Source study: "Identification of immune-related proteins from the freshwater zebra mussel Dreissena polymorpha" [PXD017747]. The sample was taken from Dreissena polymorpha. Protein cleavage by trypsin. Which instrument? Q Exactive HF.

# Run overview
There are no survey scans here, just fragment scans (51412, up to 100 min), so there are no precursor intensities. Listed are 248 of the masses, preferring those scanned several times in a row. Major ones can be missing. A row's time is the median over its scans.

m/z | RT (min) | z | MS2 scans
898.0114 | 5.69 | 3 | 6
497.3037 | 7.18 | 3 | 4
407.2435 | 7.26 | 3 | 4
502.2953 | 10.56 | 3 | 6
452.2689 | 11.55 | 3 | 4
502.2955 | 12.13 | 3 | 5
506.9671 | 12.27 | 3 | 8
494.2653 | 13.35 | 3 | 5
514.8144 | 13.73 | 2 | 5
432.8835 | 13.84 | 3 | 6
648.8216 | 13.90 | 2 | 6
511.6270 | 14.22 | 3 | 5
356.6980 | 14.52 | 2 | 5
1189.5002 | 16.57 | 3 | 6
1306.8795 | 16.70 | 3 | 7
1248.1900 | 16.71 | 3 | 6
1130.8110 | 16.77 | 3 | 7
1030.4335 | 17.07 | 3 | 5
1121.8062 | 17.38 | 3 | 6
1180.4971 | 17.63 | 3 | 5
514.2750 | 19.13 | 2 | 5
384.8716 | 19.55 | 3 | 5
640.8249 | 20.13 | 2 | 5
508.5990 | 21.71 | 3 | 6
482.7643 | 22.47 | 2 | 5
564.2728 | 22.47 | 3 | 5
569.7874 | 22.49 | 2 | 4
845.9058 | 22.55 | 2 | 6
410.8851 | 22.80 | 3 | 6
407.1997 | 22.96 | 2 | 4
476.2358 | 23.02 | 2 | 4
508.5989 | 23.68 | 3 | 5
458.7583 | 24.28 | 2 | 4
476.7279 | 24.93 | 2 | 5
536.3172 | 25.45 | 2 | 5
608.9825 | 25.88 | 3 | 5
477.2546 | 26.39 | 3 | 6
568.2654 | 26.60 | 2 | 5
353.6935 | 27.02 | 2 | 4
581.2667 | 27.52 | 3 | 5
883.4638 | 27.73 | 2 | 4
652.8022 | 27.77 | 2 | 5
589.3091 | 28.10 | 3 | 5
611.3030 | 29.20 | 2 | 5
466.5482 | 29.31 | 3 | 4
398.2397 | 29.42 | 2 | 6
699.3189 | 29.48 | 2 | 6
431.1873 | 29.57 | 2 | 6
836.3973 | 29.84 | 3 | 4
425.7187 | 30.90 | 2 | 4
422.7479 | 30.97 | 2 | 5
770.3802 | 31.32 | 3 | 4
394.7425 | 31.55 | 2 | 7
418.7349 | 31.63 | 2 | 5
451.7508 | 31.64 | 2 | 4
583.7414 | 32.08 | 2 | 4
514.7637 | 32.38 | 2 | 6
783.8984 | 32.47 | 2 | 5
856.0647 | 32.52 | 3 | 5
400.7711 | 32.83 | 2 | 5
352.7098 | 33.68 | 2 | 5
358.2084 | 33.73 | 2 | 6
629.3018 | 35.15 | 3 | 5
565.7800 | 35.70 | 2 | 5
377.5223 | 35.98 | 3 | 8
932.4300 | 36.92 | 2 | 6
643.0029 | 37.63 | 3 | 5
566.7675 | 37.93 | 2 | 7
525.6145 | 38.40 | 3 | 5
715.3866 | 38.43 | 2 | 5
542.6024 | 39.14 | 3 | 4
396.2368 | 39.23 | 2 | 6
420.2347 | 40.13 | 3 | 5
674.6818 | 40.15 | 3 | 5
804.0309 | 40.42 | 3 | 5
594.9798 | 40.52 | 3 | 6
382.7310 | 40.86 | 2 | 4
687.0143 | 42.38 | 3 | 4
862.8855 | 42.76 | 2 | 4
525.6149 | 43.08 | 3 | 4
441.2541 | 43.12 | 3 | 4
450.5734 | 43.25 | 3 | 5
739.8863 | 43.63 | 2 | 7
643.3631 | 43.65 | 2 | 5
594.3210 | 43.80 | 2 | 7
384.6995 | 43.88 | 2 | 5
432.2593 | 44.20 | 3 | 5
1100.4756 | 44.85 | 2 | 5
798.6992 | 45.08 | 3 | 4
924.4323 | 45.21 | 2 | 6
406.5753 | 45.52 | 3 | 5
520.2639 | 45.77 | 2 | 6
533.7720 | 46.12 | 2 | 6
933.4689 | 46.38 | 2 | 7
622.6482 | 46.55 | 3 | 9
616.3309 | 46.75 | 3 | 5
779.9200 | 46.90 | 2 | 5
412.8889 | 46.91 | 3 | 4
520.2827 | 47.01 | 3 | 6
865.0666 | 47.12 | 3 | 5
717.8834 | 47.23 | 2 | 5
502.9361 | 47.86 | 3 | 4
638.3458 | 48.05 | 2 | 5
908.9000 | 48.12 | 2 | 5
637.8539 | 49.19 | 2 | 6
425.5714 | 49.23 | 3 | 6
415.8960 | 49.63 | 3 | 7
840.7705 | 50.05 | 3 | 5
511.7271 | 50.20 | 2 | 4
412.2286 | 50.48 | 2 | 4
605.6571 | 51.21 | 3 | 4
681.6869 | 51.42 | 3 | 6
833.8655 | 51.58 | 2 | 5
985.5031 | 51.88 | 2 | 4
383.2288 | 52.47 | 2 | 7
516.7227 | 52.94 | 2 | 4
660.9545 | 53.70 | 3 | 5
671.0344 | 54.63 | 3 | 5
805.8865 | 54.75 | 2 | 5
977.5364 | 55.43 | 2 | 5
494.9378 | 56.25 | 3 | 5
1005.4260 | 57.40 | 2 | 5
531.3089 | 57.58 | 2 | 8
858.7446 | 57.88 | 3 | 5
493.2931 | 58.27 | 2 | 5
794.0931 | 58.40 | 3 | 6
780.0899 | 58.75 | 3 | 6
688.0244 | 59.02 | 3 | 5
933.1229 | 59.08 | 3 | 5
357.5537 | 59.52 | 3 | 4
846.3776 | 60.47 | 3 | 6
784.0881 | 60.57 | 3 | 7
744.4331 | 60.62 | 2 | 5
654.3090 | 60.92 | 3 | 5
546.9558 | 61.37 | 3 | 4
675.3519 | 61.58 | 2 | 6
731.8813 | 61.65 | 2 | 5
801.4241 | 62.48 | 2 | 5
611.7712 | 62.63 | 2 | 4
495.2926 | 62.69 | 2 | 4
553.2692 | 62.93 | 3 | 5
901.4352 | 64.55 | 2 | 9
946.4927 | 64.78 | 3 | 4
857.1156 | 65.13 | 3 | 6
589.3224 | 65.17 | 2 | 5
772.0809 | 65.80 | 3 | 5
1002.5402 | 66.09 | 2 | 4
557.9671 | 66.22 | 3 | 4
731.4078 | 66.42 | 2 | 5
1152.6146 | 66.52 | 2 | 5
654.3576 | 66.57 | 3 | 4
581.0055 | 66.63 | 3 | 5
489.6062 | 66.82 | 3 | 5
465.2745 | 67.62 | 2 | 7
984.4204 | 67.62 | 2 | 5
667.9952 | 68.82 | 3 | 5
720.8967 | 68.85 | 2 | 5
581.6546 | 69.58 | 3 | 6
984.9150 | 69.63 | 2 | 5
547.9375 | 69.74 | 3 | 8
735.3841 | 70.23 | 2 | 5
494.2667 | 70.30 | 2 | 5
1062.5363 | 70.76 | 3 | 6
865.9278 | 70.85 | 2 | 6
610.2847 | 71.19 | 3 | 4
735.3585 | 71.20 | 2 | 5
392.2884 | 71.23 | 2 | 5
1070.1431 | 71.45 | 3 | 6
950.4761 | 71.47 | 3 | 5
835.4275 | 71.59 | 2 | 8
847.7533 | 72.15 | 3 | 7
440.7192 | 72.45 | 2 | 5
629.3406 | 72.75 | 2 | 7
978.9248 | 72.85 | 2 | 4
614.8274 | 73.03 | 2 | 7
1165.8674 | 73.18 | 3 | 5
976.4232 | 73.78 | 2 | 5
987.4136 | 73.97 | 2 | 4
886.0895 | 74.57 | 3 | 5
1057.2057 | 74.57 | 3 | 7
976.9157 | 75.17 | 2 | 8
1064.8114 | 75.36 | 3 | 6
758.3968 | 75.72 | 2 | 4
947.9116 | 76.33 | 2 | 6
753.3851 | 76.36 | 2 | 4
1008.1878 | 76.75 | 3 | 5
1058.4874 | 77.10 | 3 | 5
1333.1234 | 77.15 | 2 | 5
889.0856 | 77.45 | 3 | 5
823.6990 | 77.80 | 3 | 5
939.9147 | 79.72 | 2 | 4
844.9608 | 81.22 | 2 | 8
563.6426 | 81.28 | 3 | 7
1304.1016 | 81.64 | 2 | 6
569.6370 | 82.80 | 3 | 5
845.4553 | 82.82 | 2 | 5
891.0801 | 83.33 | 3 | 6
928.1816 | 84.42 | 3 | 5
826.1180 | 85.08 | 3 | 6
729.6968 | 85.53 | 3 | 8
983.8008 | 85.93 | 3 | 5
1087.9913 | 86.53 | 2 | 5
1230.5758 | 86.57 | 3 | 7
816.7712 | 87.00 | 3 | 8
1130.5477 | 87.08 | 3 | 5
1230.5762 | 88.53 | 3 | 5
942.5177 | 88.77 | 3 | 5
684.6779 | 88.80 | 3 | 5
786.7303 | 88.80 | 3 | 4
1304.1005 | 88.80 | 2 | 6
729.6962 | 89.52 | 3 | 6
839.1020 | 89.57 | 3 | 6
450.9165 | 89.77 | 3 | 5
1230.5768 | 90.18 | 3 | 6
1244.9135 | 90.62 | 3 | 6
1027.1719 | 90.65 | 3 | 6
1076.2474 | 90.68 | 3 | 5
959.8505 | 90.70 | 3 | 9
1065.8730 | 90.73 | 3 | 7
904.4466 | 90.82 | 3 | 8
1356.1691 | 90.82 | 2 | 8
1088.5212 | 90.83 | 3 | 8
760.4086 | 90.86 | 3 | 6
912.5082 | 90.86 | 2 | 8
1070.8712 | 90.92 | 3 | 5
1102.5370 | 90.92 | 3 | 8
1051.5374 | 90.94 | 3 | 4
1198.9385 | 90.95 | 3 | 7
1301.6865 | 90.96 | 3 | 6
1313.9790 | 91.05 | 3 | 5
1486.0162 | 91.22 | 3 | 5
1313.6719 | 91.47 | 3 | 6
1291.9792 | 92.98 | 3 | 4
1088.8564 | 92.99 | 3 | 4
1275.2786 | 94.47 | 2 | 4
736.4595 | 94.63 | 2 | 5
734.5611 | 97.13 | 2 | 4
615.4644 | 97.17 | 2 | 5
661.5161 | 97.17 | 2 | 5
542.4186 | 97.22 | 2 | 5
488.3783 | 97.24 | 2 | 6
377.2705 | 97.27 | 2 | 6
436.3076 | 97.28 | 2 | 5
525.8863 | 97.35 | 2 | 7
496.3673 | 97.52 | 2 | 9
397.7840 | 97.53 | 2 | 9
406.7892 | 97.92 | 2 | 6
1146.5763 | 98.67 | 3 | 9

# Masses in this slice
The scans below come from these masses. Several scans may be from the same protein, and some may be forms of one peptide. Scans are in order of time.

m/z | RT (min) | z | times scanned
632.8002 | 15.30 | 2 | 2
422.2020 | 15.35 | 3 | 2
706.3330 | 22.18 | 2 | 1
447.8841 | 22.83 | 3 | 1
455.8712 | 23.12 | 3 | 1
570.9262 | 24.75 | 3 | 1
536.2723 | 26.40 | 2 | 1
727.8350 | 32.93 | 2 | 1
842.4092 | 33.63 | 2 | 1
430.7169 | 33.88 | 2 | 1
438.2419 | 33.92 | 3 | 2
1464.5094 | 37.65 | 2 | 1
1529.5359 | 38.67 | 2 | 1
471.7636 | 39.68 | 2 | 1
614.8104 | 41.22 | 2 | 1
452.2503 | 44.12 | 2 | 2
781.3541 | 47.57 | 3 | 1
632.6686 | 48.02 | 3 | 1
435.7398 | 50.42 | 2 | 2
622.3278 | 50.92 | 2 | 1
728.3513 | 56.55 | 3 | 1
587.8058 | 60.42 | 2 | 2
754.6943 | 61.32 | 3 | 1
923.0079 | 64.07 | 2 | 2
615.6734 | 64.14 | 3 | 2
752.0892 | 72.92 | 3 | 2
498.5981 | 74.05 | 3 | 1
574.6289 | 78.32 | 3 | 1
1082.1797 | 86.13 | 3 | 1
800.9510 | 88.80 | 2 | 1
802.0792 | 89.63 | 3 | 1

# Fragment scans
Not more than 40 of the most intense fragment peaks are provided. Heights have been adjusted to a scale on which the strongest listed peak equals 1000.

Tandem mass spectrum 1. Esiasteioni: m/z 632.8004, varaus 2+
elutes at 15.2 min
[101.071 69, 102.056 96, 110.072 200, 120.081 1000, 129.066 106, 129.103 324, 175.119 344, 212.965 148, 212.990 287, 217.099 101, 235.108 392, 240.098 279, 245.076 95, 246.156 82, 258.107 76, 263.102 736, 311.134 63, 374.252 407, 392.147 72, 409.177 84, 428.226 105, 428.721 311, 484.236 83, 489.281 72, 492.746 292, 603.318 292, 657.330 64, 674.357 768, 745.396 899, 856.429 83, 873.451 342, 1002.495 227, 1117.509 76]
Peak assignments:
101.07,imm Q
102.06,imm E
120.08,imm F
175.12,y1
235.11,a2
240.10,int. EQ-H2O
245.08,int. DE
246.16,y2
258.11,int. EQ
263.10,b2
374.25,y3
392.15,b3
428.23,y8-H2O 2+
428.72,y8-NH3 2+
489.28,y4
492.75,y9-H2O 2+
603.32,y5
657.33,y6-NH3
674.36,y6
745.40,y7
856.43,y8-NH3
873.45,y8
1002.50,y9
1117.51,y10
Sequence: FDEQAANDKAR
Match probability: 99%
From: HMG box domain-containing protein (DPMN_122294, A0A9D4JQ96)

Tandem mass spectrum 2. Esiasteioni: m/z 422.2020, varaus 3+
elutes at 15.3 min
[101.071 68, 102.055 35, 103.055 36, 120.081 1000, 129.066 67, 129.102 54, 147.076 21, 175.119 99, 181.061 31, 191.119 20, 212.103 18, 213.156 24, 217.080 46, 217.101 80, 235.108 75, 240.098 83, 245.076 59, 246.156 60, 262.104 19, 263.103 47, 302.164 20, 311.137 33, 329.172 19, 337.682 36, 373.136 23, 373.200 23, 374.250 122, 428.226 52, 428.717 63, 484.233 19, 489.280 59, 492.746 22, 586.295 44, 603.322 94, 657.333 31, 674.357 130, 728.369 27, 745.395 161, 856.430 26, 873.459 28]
The same neutral mass as scan 1, in a different charge state and at about the same time. The peaks in common include scan 1's y1, y2, y3, y4, y5, y6, y7 and y8.
Peak assignments:
101.07,imm Q
102.06,imm E
120.08,imm F
175.12,y1
217.08,int. DE-CO
235.11,a2
245.08,int. DE
246.16,y2
263.10,b2
302.16,y5 2+
329.17,y6-NH3 2+
337.68,y6 2+
373.14,int. DEQ
373.20,y7 2+
374.25,y3
428.23,y8-H2O 2+
428.72,y8-NH3 2+
489.28,y4
492.75,y9-H2O 2+
586.30,y5-NH3
603.32,y5
657.33,y6-NH3
674.36,y6
728.37,y7-NH3
745.40,y7
856.43,y8-NH3
873.46,y8
Sequence: FDEQAANDKAR
Match probability: 99%
From: HMG box domain-containing protein (DPMN_122294, A0A9D4JQ96)

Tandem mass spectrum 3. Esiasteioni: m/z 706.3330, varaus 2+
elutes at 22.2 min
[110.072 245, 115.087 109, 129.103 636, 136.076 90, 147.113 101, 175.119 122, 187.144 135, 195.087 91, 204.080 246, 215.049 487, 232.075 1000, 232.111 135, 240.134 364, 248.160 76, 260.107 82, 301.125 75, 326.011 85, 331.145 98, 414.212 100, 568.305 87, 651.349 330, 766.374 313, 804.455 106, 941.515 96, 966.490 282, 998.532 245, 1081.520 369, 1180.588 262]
Peak assignments:
129.10,y1-H2O
147.11,y1
204.08,a2
232.08,b2
232.11,int. C(cam)V-CO
248.16,y2
260.11,int. C(cam)V
331.15,b3
651.35,y6
766.37,y7
966.49,y9
1081.52,y10
1180.59,y11
Sequence: AC(cam)VDTVDSGKMTK
Match probability: 99%
From: Isocitrate dehydrogenase [NADP] (DPMN_020982, A0A9D4NM55)

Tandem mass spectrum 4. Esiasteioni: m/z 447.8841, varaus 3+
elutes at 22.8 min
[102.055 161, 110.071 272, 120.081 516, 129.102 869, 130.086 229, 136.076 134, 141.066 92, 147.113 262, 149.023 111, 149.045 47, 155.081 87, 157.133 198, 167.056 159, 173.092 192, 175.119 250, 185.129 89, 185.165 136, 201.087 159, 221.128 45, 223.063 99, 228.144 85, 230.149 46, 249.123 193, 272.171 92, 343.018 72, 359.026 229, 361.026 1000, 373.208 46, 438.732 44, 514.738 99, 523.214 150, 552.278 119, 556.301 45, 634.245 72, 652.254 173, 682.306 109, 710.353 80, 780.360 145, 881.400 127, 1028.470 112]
Peak assignments:
102.06,imm E
120.08,imm F
129.10,y1-H2O
130.09,y1-NH3
147.11,y1
157.13,a2
173.09,y3-H2O 2+
185.13,b2
514.74,y8 2+
523.21,y4
634.25,y5-H2O
652.25,y5
780.36,y6
881.40,y7
1028.47,y8
Sequence: IAEFTKEC(cam)SEK
Match probability: 99%
From: HMG box domain-containing protein (DPMN_122294, A0A9D4JQ96)

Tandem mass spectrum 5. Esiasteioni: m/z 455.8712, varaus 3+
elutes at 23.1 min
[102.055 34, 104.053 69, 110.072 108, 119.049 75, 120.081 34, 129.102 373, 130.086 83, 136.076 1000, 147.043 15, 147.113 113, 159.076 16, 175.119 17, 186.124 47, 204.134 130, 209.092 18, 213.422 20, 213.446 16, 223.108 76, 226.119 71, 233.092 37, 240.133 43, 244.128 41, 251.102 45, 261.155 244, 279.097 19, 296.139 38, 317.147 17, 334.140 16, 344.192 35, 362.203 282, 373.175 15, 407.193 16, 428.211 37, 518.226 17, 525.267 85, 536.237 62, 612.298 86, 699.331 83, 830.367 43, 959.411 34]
Peak assignments:
102.06,imm E
104.05,imm M
129.10,y1-H2O
130.09,y1-NH3
136.08,imm Y
147.11,y1
159.08,int. TG
186.12,y2-H2O
204.13,y2
244.13,y3-NH3
251.10,a2
261.16,y3
279.10,b2
334.14,b5 2+
344.19,y4-H2O
362.20,y4
407.19,b3
518.23,b4-H2O
525.27,y5
536.24,b4
612.30,y6
699.33,y7
830.37,y8
959.41,y9
Sequence: YDKEMSSYTGGK
Match probability: 99%
From: HMG box domain-containing protein (DPMN_122294, A0A9D4JQ96)

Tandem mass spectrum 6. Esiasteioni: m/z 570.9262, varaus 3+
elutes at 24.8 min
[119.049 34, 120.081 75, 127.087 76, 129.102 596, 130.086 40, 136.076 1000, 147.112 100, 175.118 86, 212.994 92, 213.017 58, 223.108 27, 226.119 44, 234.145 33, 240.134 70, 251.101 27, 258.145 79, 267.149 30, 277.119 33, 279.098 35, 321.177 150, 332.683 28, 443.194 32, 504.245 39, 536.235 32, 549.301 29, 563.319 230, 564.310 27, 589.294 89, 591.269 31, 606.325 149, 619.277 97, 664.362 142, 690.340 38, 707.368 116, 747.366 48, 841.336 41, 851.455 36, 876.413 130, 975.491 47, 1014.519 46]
Relative to scan 5, this peptide measures about 345.16 Da heavier. Shared peaks include scan 5's b2, b4 and y1. Shifted by that mass: scan 5's y2 to 549.30 (y5 here), y3 to 606.33 (y6 here), y4 to 707.37 (y7 here).
Peak assignments:
129.10,y1-H2O
130.09,y1-NH3
136.08,imm Y
147.11,y1
234.15,y2
240.13,int. KE-H2O
251.10,a2
258.15,int. KE
279.10,b2
321.18,y3
536.24,b4
549.30,y5
589.29,y6-NH3
606.33,y6
690.34,y7-NH3
707.37,y7
841.34,b7
Sequence: YDKEMSSYTGGK(carb)SSK
Match probability: 90%
From: HMG box domain-containing protein (DPMN_122294, A0A9D4JQ96)

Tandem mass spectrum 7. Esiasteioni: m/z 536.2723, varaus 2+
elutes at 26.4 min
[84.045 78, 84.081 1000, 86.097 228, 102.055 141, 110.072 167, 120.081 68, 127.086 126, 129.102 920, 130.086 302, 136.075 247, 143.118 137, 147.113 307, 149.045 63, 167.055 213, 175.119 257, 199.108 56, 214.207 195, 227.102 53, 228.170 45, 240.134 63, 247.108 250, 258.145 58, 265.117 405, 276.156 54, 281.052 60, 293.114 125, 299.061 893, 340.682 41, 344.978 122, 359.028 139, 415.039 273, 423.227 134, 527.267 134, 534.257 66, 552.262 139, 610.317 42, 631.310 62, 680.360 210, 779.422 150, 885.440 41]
Peak assignments:
84.05,imm E-H2O
84.08,imm K-NH3
102.06,a1
120.08,imm F
129.10,y1-H2O
130.09,y1-NH3
136.08,imm Y
147.11,y1
258.15,y2-H2O
265.12,a2
276.16,y2
293.11,b2
340.68,y5 2+
423.23,y3
527.27,p-H2O 2+
534.26,y4-H2O
552.26,y4
631.31,b5-H2O
680.36,y5
779.42,y6
Sequence: EYVKEFEK
Match probability: 99%
From: Isocitrate dehydrogenase [NADP] (DPMN_020982, A0A9D4NM55)

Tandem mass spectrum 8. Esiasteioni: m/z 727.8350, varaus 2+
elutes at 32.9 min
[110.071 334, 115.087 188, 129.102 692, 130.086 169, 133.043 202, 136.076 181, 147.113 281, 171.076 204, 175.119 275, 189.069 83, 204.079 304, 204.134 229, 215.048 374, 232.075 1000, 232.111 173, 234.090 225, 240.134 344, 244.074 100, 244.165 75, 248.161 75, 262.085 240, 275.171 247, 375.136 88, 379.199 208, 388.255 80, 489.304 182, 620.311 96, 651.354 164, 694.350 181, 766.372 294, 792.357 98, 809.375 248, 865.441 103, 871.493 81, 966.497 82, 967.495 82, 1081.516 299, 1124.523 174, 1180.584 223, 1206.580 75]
Peak assignments: no ion series assigned
Sequence: none found

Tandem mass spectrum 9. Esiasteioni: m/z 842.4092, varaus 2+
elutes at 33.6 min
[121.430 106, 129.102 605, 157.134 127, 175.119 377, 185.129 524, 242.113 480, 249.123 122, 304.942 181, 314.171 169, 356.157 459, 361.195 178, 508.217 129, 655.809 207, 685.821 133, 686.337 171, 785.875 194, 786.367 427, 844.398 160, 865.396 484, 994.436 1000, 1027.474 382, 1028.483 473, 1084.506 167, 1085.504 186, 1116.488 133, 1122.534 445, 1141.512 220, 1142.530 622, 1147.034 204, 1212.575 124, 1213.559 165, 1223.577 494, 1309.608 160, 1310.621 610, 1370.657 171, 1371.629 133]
Relative to scan 4, the neutral mass is about 342.17 Da heavier. Recurring here: scan 4's b2. Moved by the same mass: that scan's y4 to 865.40 (y6 here), y5 to 994.44 (y7 here), y6 to 1122.53 (y8 here), y7 to 1223.58 (y9 here), y8 to 1370.66 (y10 here).
Peak assignments:
157.13,a2
175.12,y1
185.13,b2
314.17,b3
361.20,y2
685.82,y10 2+
785.88,y12 2+
865.40,y6
994.44,y7
1122.53,y8
1223.58,y9
1370.66,y10
Sequence: IAEFTKEC(cam)SEKWR
Match probability: 99%
From: HMG box domain-containing protein (DPMN_122294, A0A9D4JQ96)

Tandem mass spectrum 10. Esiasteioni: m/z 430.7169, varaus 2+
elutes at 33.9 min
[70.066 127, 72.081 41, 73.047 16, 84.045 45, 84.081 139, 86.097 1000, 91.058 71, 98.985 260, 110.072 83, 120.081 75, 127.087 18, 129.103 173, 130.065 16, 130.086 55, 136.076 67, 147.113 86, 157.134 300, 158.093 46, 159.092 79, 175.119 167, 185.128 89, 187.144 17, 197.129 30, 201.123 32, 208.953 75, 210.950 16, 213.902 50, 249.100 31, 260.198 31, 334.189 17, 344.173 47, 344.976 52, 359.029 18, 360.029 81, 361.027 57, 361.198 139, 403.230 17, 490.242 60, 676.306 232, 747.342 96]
Peak assignments:
84.05,imm E-H2O
86.10,imm L/I
157.13,a2
158.09,y1-NH3
159.09,imm W
175.12,y1
185.13,b2
344.17,y2-NH3
361.20,y2
490.24,y3
676.31,y5
747.34,y6
Sequence: LAGEEWR
Match probability: 99%
From: HMG box domain-containing protein (DPMN_122294, A0A9D4JQ96)

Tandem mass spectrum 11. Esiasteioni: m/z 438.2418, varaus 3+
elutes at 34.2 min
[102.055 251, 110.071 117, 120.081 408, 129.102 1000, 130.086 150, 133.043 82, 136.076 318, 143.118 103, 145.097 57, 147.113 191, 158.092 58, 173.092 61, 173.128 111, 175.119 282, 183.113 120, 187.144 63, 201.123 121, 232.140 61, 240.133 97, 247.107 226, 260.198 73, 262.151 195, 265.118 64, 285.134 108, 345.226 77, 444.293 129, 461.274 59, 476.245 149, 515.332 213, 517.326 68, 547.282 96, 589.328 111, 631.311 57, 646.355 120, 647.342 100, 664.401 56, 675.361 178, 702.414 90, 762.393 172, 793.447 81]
Compared with scan 7, the neutral mass is about 241.17 Da heavier. Recurring here: that scan's y1. Shifted by that mass, divided by the ion's charge: that scan's y2 to 517.33 (y4 here), y3 to 664.40 (y5 here), y4 to 793.45 (y6 here), y5 2+ to 461.27 (y7 2+ here).
Peak assignments:
102.06,a1
120.08,imm F
129.10,y1-H2O
130.09,y1-NH3
136.08,imm Y
147.11,y1
260.20,y2
265.12,a2
461.27,y7 2+
517.33,y4
631.31,b5-H2O
664.40,y5
793.45,y6
Sequence: EYVKEFEKLK
Match probability: 99%
From: Isocitrate dehydrogenase [NADP] (DPMN_020982, A0A9D4NM55)
Likely also present: LSC(cam)AVIGR, charge 2, m/z 438.24; its peaks: y1 175.12, b2 201.12, y2 232.14, y3 345.23, y4 444.29, y5 515.33, y6 675.36, y7 762.39

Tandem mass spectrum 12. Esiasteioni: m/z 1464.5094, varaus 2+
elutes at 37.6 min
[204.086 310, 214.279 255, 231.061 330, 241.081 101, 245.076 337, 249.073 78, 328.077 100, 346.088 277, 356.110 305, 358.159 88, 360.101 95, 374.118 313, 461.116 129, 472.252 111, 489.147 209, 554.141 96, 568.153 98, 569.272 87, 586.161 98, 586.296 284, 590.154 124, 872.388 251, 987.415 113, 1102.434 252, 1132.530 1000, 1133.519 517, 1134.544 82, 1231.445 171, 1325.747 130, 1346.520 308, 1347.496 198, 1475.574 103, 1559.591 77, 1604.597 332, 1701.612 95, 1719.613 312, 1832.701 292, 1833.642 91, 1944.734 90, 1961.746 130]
Peak assignments:
231.06,y2-H2O
245.08,int. DE
249.07,y2
346.09,y3-H2O
356.11,int. EDE-H2O
358.16,int. EDL
360.10,int. DDE
374.12,int. EDE
461.12,y4-H2O
472.25,b6
489.15,int. DEDE
569.27,b7-NH3
586.30,b7
872.39,b11
987.42,b12
1102.43,b13
1346.52,b15
1475.57,b16
1604.60,b17
1701.61,b18-H2O
1719.61,b18
1832.70,b19
1944.73,b20-NH3
1961.75,b20
Sequence: KGGASANGGGDDDEDEEDLEDEEDDDDD
Match probability: 90%
From: HMG box domain-containing protein (DPMN_122294, A0A9D4JQ96)

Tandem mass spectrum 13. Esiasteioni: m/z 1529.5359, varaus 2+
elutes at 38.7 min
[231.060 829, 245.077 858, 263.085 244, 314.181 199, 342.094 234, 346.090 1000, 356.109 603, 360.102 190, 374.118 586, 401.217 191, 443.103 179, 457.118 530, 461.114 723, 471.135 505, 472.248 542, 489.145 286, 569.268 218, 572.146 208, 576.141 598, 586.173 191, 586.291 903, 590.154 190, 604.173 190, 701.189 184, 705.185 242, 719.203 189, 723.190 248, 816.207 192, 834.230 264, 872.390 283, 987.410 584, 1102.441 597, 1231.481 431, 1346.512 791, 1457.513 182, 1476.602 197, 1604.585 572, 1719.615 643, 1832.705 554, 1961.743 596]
Peak assignments:
231.06,int. DD
245.08,y2-H2O
263.09,y2
314.18,b4
346.09,int. DDD
356.11,int. EDE-H2O
360.10,y3-H2O
374.12,int. EDE
401.22,b5
461.11,int. DDDD
472.25,b6
489.15,int. DEDE
569.27,b7-NH3
586.29,b7
590.15,y5-H2O
705.19,y6-H2O
723.19,y6
834.23,y7-H2O
872.39,b11
987.41,b12
1102.44,b13
1231.48,b14
1346.51,b15
1457.51,b16-H2O
1604.59,b17
1719.62,b18
1832.71,b19
1961.74,b20
Sequence: KGGASANGGGDDDEDEEDLEDEEDDDDDE isolated at M+1
Match probability: 99%
From: HMG box domain-containing protein (DPMN_122294, A0A9D4JQ96)

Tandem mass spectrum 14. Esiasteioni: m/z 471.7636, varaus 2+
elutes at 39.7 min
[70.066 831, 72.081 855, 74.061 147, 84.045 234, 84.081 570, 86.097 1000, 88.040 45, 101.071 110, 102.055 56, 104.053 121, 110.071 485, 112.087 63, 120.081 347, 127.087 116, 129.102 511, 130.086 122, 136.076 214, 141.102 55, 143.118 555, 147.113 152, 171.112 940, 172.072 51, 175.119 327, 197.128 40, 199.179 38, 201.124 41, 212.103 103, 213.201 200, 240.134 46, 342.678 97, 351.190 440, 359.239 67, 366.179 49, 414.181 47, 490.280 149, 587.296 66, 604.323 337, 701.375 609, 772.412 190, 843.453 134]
Peak assignments:
70.07,imm P
72.08,imm V
86.10,imm L/I
104.05,imm M
112.09,imm R-NH3
143.12,a2
171.11,b2
175.12,y1
212.10,int. PN
240.13,int. AAP
342.68,y6-NH3 2+
351.19,y6 2+
359.24,y3
414.18,int. APNM
490.28,y4
587.30,y5-NH3
604.32,y5
701.38,y6
772.41,y7
843.45,y8
Sequence: VAAPNMALR
Match probability: 99%
From: Acyl-CoA dehydrogenase (DPMN_187919, A0A9D4DPW6)

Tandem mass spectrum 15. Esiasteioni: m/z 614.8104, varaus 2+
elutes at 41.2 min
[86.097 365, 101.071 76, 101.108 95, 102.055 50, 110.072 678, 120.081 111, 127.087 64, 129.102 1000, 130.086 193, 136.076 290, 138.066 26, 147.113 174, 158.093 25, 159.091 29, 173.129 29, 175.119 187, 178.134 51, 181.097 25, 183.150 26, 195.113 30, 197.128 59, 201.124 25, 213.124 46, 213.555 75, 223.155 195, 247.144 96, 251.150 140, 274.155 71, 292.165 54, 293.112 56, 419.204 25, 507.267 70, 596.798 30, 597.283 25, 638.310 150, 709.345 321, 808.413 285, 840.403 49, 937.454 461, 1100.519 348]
Peak assignments:
101.11,a1
102.06,imm E
120.08,imm F
136.08,imm Y
158.09,y1-NH3
175.12,y1
274.16,b2-H2O
292.17,b2
293.11,int. YE
419.20,y3-NH3
507.27,y4
638.31,y5
709.35,y6
808.41,y7
937.45,y8
1100.52,y9
Sequence: KYEVAMANFR
Match probability: 99%
From: HMG box domain-containing protein (DPMN_122294, A0A9D4JQ96)

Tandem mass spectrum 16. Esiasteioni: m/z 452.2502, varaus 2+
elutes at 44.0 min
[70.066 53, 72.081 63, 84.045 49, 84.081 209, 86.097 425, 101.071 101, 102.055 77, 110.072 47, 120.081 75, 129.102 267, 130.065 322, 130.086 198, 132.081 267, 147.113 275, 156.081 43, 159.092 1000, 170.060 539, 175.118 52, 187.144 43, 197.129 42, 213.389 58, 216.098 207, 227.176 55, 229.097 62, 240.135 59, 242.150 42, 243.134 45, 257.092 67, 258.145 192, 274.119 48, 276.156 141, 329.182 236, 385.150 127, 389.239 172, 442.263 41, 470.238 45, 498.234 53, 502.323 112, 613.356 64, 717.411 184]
Peak assignments:
84.05,imm E-H2O
84.08,imm K-NH3
86.10,imm L/I
101.07,imm Q
102.06,imm E
129.10,y1-H2O
130.09,y1-NH3
147.11,y1
159.09,imm W
216.10,int. SQ
227.18,int. LL
242.15,int. QL
243.13,int. LE
258.15,y2-H2O
274.12,b2
276.16,y2
329.18,int. SQL
385.15,b3-NH3
389.24,y3
442.26,int. SQLL
498.23,b4-NH3
502.32,y4
613.36,y5-NH3
717.41,y6
Sequence: WSQLLEK
Match probability: 99%
From: Isocitrate dehydrogenase [NADP] (DPMN_020982, A0A9D4NM55)

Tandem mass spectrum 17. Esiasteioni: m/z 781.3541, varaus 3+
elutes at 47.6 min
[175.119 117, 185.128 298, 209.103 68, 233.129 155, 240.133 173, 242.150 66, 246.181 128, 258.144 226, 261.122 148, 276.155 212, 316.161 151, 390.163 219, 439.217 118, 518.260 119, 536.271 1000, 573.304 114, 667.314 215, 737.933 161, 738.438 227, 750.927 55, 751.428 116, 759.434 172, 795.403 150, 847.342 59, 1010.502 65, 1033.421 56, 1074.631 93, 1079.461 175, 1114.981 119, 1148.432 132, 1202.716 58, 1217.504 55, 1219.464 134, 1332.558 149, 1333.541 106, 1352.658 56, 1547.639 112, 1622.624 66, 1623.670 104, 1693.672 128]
Peak assignments:
185.13,b2
233.13,int. PY-CO
242.15,b3
258.14,y2-H2O
261.12,int. PY
276.16,y2
390.16,int. PYE
439.22,y3
518.26,y4-H2O
536.27,y4
667.31,y5
795.40,y6
1010.50,y8
1079.46,y17 2+
1114.98,y18 2+
1217.50,b10
1332.56,b11
1547.64,b13
Sequence: LAGEEWREMDDSQKMPYEK
Match probability: 99%
From: HMG box domain-containing protein (DPMN_122294, A0A9D4JQ96)

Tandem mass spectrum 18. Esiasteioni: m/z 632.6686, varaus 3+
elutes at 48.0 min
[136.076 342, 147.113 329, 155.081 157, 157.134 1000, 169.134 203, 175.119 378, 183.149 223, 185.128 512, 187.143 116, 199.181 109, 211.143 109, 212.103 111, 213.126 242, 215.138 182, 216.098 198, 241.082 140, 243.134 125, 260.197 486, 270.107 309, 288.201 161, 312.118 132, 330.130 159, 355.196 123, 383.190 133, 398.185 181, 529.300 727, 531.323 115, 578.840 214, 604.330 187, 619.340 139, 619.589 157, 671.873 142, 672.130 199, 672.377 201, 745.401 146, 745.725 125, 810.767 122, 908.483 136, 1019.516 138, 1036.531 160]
Peak assignments:
147.11,y1
157.13,a2
185.13,b2
260.20,y2
270.11,int. PGD
312.12,int. EEA-H2O
330.13,int. EEA
383.19,int. PGDL
529.30,y5
908.48,y8
1019.52,y9-NH3
Sequence: ALEEAFAKQELHPGDLK
Match probability: 90%
From: Tyrosine--tRNA ligase (DPMN_053343, A0A9D4HS36)

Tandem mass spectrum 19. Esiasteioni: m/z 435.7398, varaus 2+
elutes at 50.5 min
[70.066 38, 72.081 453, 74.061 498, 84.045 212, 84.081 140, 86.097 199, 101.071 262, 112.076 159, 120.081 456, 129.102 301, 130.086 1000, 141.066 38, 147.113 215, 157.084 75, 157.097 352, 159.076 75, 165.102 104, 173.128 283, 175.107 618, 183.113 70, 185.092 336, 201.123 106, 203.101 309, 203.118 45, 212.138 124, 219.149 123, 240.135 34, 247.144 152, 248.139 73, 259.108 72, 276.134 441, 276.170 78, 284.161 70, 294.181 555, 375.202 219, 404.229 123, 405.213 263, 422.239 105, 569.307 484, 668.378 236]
Peak assignments:
72.08,imm V
74.06,a1
84.05,imm Q-NH3
84.08,imm K-NH3
101.07,imm Q
120.08,imm F
129.10,y1-H2O
130.09,y1-NH3
147.11,y1
173.13,int. TV-CO
175.11,a2
183.11,int. TV-H2O
185.09,b2-H2O
201.12,int. TV
203.10,b2
219.15,int. VF-CO
247.14,int. VF
248.14,int. FQ-CO
276.13,int. FQ
276.17,y2-H2O
284.16,b3-H2O
294.18,y2
375.20,int. VFQ
404.23,y3-H2O
405.21,y3-NH3
422.24,y3
569.31,y4
668.38,y5
Sequence: TTVFQFK
Match probability: 99%
From: Isocitrate dehydrogenase [NADP] (DPMN_020982, A0A9D4NM55)

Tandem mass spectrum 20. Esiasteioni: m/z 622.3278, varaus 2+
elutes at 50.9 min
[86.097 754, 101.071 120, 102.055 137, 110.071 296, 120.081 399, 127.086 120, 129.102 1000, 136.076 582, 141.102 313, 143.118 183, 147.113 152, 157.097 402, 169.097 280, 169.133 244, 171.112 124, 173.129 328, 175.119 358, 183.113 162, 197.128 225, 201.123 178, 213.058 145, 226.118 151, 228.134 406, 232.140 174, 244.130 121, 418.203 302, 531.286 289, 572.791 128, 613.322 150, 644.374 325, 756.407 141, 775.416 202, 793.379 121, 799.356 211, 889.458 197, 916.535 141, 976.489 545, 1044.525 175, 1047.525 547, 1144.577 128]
Peak assignments:
86.10,imm L/I
102.06,imm E
141.10,int. PA-CO
143.12,int. LG-CO
169.10,int. PA
169.13,a2
171.11,int. LG
175.12,y1
197.13,b2
232.14,y2
418.20,y4
531.29,y5
572.79,y11 2+
613.32,p-H2O 2+
644.37,y6
775.42,y7
889.46,y8
976.49,y9
1047.53,y10
1144.58,y11
Sequence: VPASNMLLGEGR
Match probability: 99%
From: Acyl-CoA dehydrogenase (DPMN_187919, A0A9D4DPW6)

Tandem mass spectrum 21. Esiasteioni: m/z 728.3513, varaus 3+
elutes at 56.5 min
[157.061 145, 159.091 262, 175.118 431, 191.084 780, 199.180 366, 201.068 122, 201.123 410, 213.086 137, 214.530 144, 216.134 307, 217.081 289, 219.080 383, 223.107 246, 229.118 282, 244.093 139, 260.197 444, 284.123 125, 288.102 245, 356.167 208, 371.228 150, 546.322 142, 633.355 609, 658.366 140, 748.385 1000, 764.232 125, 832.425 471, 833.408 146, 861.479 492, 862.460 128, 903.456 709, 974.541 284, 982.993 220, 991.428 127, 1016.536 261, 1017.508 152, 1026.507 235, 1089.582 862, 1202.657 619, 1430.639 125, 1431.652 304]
Peak assignments:
191.08,a2
201.07,b2-H2O
201.12,int. ID-CO
216.13,int. SK
217.08,int. SE
219.08,b2
229.12,int. ID
260.20,y2
288.10,b3-H2O
371.23,y3-NH3
546.32,y5
633.36,y6
748.39,y7
861.48,y8
974.54,y9
982.99,y18 2+
1017.51,y19-H2O 2+
1026.51,y19 2+
1089.58,y10
1202.66,y11
Sequence: MSSSEEDSKIDLLDSSAQLK
Match probability: 99%
From: Tyrosine--tRNA ligase (DPMN_053343, A0A9D4HS36)

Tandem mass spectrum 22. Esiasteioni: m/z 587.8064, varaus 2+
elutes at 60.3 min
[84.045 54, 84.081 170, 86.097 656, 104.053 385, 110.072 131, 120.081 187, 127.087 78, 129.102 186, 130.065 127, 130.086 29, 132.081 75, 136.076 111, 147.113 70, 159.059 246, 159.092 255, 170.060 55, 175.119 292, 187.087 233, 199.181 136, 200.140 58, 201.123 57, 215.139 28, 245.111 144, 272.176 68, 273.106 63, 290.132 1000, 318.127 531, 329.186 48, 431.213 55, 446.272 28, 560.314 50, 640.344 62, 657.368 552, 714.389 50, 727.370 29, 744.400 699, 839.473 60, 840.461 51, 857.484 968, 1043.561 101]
Peak assignments:
86.10,imm L/I
104.05,imm M
159.09,imm W
175.12,y1
201.12,int. LS
215.14,int. TL
290.13,a2
318.13,b2
329.19,y6 2+
431.21,b3
446.27,y4
560.31,y5
640.34,y6-NH3
657.37,y6
727.37,y7-NH3
744.40,y7
839.47,y8-H2O
840.46,y8-NH3
857.48,y8
1043.56,y9
Sequence: MWLSPNGTLR
Match probability: 99%
From: Isocitrate dehydrogenase [NADP] (DPMN_020982, A0A9D4NM55)

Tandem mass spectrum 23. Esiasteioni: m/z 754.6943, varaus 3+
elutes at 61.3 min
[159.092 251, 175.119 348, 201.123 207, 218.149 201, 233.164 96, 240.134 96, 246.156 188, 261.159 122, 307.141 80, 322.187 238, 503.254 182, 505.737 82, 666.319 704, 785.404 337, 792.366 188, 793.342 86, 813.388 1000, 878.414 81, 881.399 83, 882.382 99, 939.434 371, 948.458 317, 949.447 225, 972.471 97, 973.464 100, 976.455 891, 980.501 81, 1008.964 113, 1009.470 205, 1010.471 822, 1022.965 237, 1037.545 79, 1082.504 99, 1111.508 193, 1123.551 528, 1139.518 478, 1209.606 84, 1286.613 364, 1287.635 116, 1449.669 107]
Peak assignments:
201.12,y2-NH3
218.15,y2
503.25,b5
505.74,y8 2+
666.32,b6
792.37,y6
813.39,b7
939.43,y7
948.46,a8
949.45,b15-H2O 2+
976.46,b8
1010.47,y8
1022.97,b16 2+
1123.55,y9
1139.52,b9
1286.61,y10
1449.67,y11
Sequence: RSTSAYFYYLAFC(cam)REEAK
Match probability: 99%
From: HMG box domain-containing protein (DPMN_122294, A0A9D4JQ96)

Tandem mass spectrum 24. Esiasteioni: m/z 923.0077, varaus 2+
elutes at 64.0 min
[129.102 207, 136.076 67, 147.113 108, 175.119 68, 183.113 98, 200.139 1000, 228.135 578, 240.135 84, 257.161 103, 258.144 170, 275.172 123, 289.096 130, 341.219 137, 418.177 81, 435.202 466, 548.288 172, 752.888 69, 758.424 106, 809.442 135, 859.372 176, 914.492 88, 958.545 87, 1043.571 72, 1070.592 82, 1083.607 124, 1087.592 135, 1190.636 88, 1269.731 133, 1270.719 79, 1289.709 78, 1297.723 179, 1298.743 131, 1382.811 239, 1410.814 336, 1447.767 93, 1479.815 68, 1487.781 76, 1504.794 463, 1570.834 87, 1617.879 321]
Peak assignments:
129.10,y1-H2O
147.11,y1
200.14,a2
228.14,b2
257.16,y2-H2O
258.14,y2-NH3
275.17,y2
289.10,int. C(cam)Q
341.22,b3
418.18,y3-NH3
435.20,y3
548.29,y4
758.42,y6
809.44,y14 2+
914.49,p-NH3 2+
958.55,b9
1043.57,y8
1087.59,b10
1190.64,y9
1269.73,a12
1289.71,y10
1297.72,b12
1382.81,a13
1410.81,b13
1447.77,y12
1487.78,y13-NH3
1504.79,y13
1570.83,b14
1617.88,y14
Sequence: NILGGTVFREPIIC(cam)QK
Match probability: 99%
From: Isocitrate dehydrogenase [NADP] (DPMN_020982, A0A9D4NM55)

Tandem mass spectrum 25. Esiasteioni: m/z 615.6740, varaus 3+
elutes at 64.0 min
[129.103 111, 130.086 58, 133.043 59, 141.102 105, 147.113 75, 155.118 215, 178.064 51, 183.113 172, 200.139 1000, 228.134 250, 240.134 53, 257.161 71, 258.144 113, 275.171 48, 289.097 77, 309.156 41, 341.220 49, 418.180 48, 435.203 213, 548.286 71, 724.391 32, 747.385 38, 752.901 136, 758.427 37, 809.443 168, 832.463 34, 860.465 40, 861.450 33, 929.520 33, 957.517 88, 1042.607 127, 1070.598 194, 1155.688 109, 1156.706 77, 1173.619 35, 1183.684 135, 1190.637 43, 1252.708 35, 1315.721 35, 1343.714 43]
The same neutral mass as scan 24, at another charge and at about the same time. Shared peaks include that scan's b3, y1, y2, y3, y4, y6, y9 and y14 2+.
Peak assignments:
129.10,y1-H2O
130.09,y1-NH3
133.04,imm C(cam)
147.11,y1
200.14,a2
228.13,b2
257.16,y2-H2O
258.14,y2-NH3
275.17,y2
289.10,int. C(cam)Q
341.22,b3
418.18,y3-NH3
435.20,y3
548.29,y4
724.39,y12 2+
752.90,y13 2+
758.43,y6
809.44,y14 2+
1173.62,y9-NH3
1190.64,y9
Sequence: NILGGTVFREPIIC(cam)QK
Match probability: 99%
From: Isocitrate dehydrogenase [NADP] (DPMN_020982, A0A9D4NM55)

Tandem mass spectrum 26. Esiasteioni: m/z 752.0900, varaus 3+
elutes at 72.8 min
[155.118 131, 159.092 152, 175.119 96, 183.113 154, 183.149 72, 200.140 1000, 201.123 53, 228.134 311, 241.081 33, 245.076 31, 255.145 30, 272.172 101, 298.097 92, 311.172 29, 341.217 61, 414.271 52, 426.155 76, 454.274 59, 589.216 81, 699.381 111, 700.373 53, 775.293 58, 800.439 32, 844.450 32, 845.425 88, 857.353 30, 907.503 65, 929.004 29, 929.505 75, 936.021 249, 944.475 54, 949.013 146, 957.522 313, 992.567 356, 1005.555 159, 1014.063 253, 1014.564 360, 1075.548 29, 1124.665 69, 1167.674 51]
Relative to scan 24, this peptide measures about 409.25 Da heavier. Shared peaks include that scan's b2 and b3. Shifted by that mass, divided by the ion's charge: that scan's y3 to 844.45 (y6 here), y4 to 957.52 (y7 here), y6 to 1167.67 (y9 here), y14 2+ to 1014.06 (y17 2+ here).
Peak assignments:
175.12,y1
183.11,int. TV-H2O
200.14,a2
201.12,int. TV
228.13,b2
255.15,y2-NH3
272.17,y2
341.22,b3
800.44,y12 2+
844.45,y6
929.00,y15 2+
949.01,y16-NH3 2+
957.52,y7
1005.56,y17-NH3 2+
1014.06,y17 2+
1014.56,y17 2+ isotope
1167.67,y9
Sequence: NILGGTVFREPIIC(cam)QK(carb)IPR
Match probability: 70%
From: Isocitrate dehydrogenase [NADP] (DPMN_020982, A0A9D4NM55), if the peptide is right

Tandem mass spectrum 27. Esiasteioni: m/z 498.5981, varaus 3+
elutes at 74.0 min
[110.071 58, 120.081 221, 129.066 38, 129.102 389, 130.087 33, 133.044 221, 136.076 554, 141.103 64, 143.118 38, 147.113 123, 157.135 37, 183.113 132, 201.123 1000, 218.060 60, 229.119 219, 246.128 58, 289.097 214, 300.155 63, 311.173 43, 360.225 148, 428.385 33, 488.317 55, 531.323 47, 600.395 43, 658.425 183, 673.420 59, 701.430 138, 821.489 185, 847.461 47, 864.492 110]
Peak assignments:
129.07,int. AG
129.10,y1-H2O
130.09,y1-NH3
133.04,imm C(cam)
136.08,imm Y
147.11,y1
201.12,a2
218.06,int. GC(cam)
229.12,b2
289.10,int. AGC(cam)
300.16,b3
360.23,y3
531.32,y4
701.43,y6
847.46,y7-NH3
864.49,y7
Sequence: DLAGC(cam)IYGLK(carb)NVK
Match probability: 85%
From: Isocitrate dehydrogenase [NADP] (DPMN_020982, A0A9D4NM55)

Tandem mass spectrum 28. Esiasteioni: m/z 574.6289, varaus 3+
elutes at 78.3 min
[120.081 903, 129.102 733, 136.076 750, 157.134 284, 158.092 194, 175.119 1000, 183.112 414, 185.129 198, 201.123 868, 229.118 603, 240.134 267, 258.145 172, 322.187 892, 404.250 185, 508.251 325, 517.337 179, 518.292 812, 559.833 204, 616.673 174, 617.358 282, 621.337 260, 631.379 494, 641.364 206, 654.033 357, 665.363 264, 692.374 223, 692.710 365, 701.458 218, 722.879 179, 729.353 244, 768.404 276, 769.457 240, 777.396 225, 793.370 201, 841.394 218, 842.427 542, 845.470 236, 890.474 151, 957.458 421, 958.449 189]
Peak assignments:
120.08,imm F
136.08,imm Y
158.09,y1-NH3
175.12,y1
322.19,y2
508.25,y4
621.34,y5
768.40,y6
777.40,b7-CH4SO
841.39,b7
890.47,b8-CH4SO
Sequence: KPM(ox)TGYFLFLADFR
Match probability: 90%
From: HMG box domain-containing protein (DPMN_122294, A0A9D4JQ96)

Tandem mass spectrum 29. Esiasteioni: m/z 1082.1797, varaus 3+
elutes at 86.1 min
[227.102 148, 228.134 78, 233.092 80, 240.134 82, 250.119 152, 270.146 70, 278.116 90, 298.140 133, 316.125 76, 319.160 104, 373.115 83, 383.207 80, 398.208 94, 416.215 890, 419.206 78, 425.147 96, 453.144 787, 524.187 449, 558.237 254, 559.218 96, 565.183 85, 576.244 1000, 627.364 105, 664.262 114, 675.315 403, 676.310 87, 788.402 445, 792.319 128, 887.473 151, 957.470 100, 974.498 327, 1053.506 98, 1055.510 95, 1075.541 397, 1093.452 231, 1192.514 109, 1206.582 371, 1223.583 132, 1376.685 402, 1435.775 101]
Peak assignments:
228.13,int. VQ
250.12,a2
278.12,b2
319.16,y3
373.12,int. C(cam)PD
398.21,y4-H2O
416.22,y4
558.24,y5-H2O
559.22,y5-NH3
565.18,b5
576.24,y5
664.26,b6
675.32,y6
788.40,y7
792.32,b7
887.47,y8
957.47,y9-NH3
974.50,y9
1075.54,y10
1093.45,b10
1192.51,b11
1206.58,y11
1376.69,y13
Sequence: NYDGDVQSDVVAQGYGSLGLMTSVLVC(cam)PDGK
Match probability: 99%
From: Isocitrate dehydrogenase [NADP] (DPMN_020982, A0A9D4NM55)

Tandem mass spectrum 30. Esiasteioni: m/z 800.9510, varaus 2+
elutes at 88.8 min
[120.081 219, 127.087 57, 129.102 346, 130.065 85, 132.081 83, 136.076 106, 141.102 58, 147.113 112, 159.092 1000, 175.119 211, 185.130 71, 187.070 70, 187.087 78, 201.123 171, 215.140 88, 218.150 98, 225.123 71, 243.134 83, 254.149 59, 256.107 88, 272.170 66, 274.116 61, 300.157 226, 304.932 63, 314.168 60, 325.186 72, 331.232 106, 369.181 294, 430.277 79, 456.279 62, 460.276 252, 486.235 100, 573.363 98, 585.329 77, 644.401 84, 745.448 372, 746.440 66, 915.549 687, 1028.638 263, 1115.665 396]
Peak assignments: no ion series assigned
Sequence: no reliable match

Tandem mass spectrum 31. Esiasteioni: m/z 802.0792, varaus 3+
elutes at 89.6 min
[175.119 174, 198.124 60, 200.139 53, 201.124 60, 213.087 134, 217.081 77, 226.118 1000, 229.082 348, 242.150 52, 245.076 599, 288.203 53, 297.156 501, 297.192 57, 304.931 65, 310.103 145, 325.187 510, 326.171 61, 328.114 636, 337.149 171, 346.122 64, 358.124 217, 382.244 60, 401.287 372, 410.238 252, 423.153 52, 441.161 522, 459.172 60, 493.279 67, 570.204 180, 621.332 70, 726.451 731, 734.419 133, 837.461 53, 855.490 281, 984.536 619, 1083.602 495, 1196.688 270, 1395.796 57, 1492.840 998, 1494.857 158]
Peak assignments:
175.12,y1
198.12,int. PQ-CO
217.08,int. DE-CO
226.12,int. PQ
229.08,b2
242.15,int. QI
245.08,int. DE
288.20,y2
297.16,int. PAQ
325.19,int. PQV
326.17,int. PLD
328.11,int. DET-H2O
346.12,int. DET
358.12,b3
401.29,y3
410.24,int. PAQI
441.16,b4-H2O
459.17,b4
493.28,int. PQVPA
570.20,b5-H2O
621.33,int. PQVPAQ
726.45,y6
855.49,y7
984.54,y8
1083.60,y9
1196.69,y10
1395.80,y12
1492.84,y13
Sequence: (ac)-ADETEPQVPAQIVEEPLDLIR
Match probability: 99%
From: U6 snRNA-associated Sm-like protein LSm3 (LSM3, A0A9D4MQL5)

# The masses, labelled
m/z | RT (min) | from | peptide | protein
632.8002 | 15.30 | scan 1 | FDEQAANDKAR | HMG box domain-containing protein (A0A9D4JQ96)
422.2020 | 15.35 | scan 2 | FDEQAANDKAR | HMG box domain-containing protein (A0A9D4JQ96)
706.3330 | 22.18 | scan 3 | AC(cam)VDTVDSGKMTK | Isocitrate dehydrogenase [NADP] (A0A9D4NM55)
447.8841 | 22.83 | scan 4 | IAEFTKEC(cam)SEK | HMG box domain-containing protein (A0A9D4JQ96)
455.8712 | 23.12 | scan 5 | YDKEMSSYTGGK | HMG box domain-containing protein (A0A9D4JQ96)
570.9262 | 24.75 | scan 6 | YDKEMSSYTGGK(carb)SSK | HMG box domain-containing protein (A0A9D4JQ96)
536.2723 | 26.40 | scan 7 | EYVKEFEK | Isocitrate dehydrogenase [NADP] (A0A9D4NM55)
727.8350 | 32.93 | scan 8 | not assigned | -
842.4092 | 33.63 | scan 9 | IAEFTKEC(cam)SEKWR | HMG box domain-containing protein (A0A9D4JQ96)
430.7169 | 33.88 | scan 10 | LAGEEWR | HMG box domain-containing protein (A0A9D4JQ96)
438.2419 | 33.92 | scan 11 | EYVKEFEKLK | Isocitrate dehydrogenase [NADP] (A0A9D4NM55)
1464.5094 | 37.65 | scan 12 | KGGASANGGGDDDEDEEDLEDEEDDDDD | HMG box domain-containing protein (A0A9D4JQ96)
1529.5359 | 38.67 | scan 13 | KGGASANGGGDDDEDEEDLEDEEDDDDDE isolated at M+1 | HMG box domain-containing protein (A0A9D4JQ96)
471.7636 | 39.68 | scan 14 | VAAPNMALR | Acyl-CoA dehydrogenase (A0A9D4DPW6)
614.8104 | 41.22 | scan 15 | KYEVAMANFR | HMG box domain-containing protein (A0A9D4JQ96)
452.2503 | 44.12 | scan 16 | WSQLLEK | Isocitrate dehydrogenase [NADP] (A0A9D4NM55)
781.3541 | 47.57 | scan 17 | LAGEEWREMDDSQKMPYEK | HMG box domain-containing protein (A0A9D4JQ96)
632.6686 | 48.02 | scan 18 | ALEEAFAKQELHPGDLK | Tyrosine--tRNA ligase (A0A9D4HS36)
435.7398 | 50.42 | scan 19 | TTVFQFK | Isocitrate dehydrogenase [NADP] (A0A9D4NM55)
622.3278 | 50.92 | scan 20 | VPASNMLLGEGR | Acyl-CoA dehydrogenase (A0A9D4DPW6)
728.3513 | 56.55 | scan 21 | MSSSEEDSKIDLLDSSAQLK | Tyrosine--tRNA ligase (A0A9D4HS36)
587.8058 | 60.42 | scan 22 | MWLSPNGTLR | Isocitrate dehydrogenase [NADP] (A0A9D4NM55)
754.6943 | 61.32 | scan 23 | RSTSAYFYYLAFC(cam)REEAK | HMG box domain-containing protein (A0A9D4JQ96)
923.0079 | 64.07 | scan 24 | NILGGTVFREPIIC(cam)QK | Isocitrate dehydrogenase [NADP] (A0A9D4NM55)
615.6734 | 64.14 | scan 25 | NILGGTVFREPIIC(cam)QK | Isocitrate dehydrogenase [NADP] (A0A9D4NM55)
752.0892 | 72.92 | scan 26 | NILGGTVFREPIIC(cam)QK(carb)IPR (uncertain) | Isocitrate dehydrogenase [NADP] (A0A9D4NM55), if the peptide is right
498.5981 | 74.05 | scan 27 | DLAGC(cam)IYGLK(carb)NVK | Isocitrate dehydrogenase [NADP] (A0A9D4NM55)
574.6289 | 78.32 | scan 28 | KPM(ox)TGYFLFLADFR | HMG box domain-containing protein (A0A9D4JQ96)
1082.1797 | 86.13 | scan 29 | NYDGDVQSDVVAQGYGSLGLMTSVLVC(cam)PDGK | Isocitrate dehydrogenase [NADP] (A0A9D4NM55)
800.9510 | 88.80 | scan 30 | not assigned | -
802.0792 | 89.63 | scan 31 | (ac)-ADETEPQVPAQIVEEPLDLIR | LSM3

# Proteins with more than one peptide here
- Scans 1, 2, 4, 5, 6, 9, 10, 12, 13, 15, 17, 23 and 28: 12 peptides of HMG box domain-containing protein (DPMN_122294, A0A9D4JQ96). These scans cover residues 23-40, 49-61, 71-96, 105-118, 134-152 and 160-198 of its 198 residues.
- Scans 3, 7, 11, 16, 19, 22, 24, 25, 27 and 29: 9 peptides of Isocitrate dehydrogenase [NADP] (DPMN_020982, A0A9D4NM55). These scans cover residues 129-154, 204-210, 271-280, 308-338 and 392-424 of its 448 residues. Scan 26 may belong here too.
- Scans 14 and 20: 2 peptides of Acyl-CoA dehydrogenase (DPMN_187919, A0A9D4DPW6). These scans cover residues 249-260 and 353-361 of its 416 residues.
- Scans 18 and 21: 2 peptides of Tyrosine--tRNA ligase (DPMN_053343, A0A9D4HS36). These scans cover residues 228-247 and 301-317 of its 359 residues.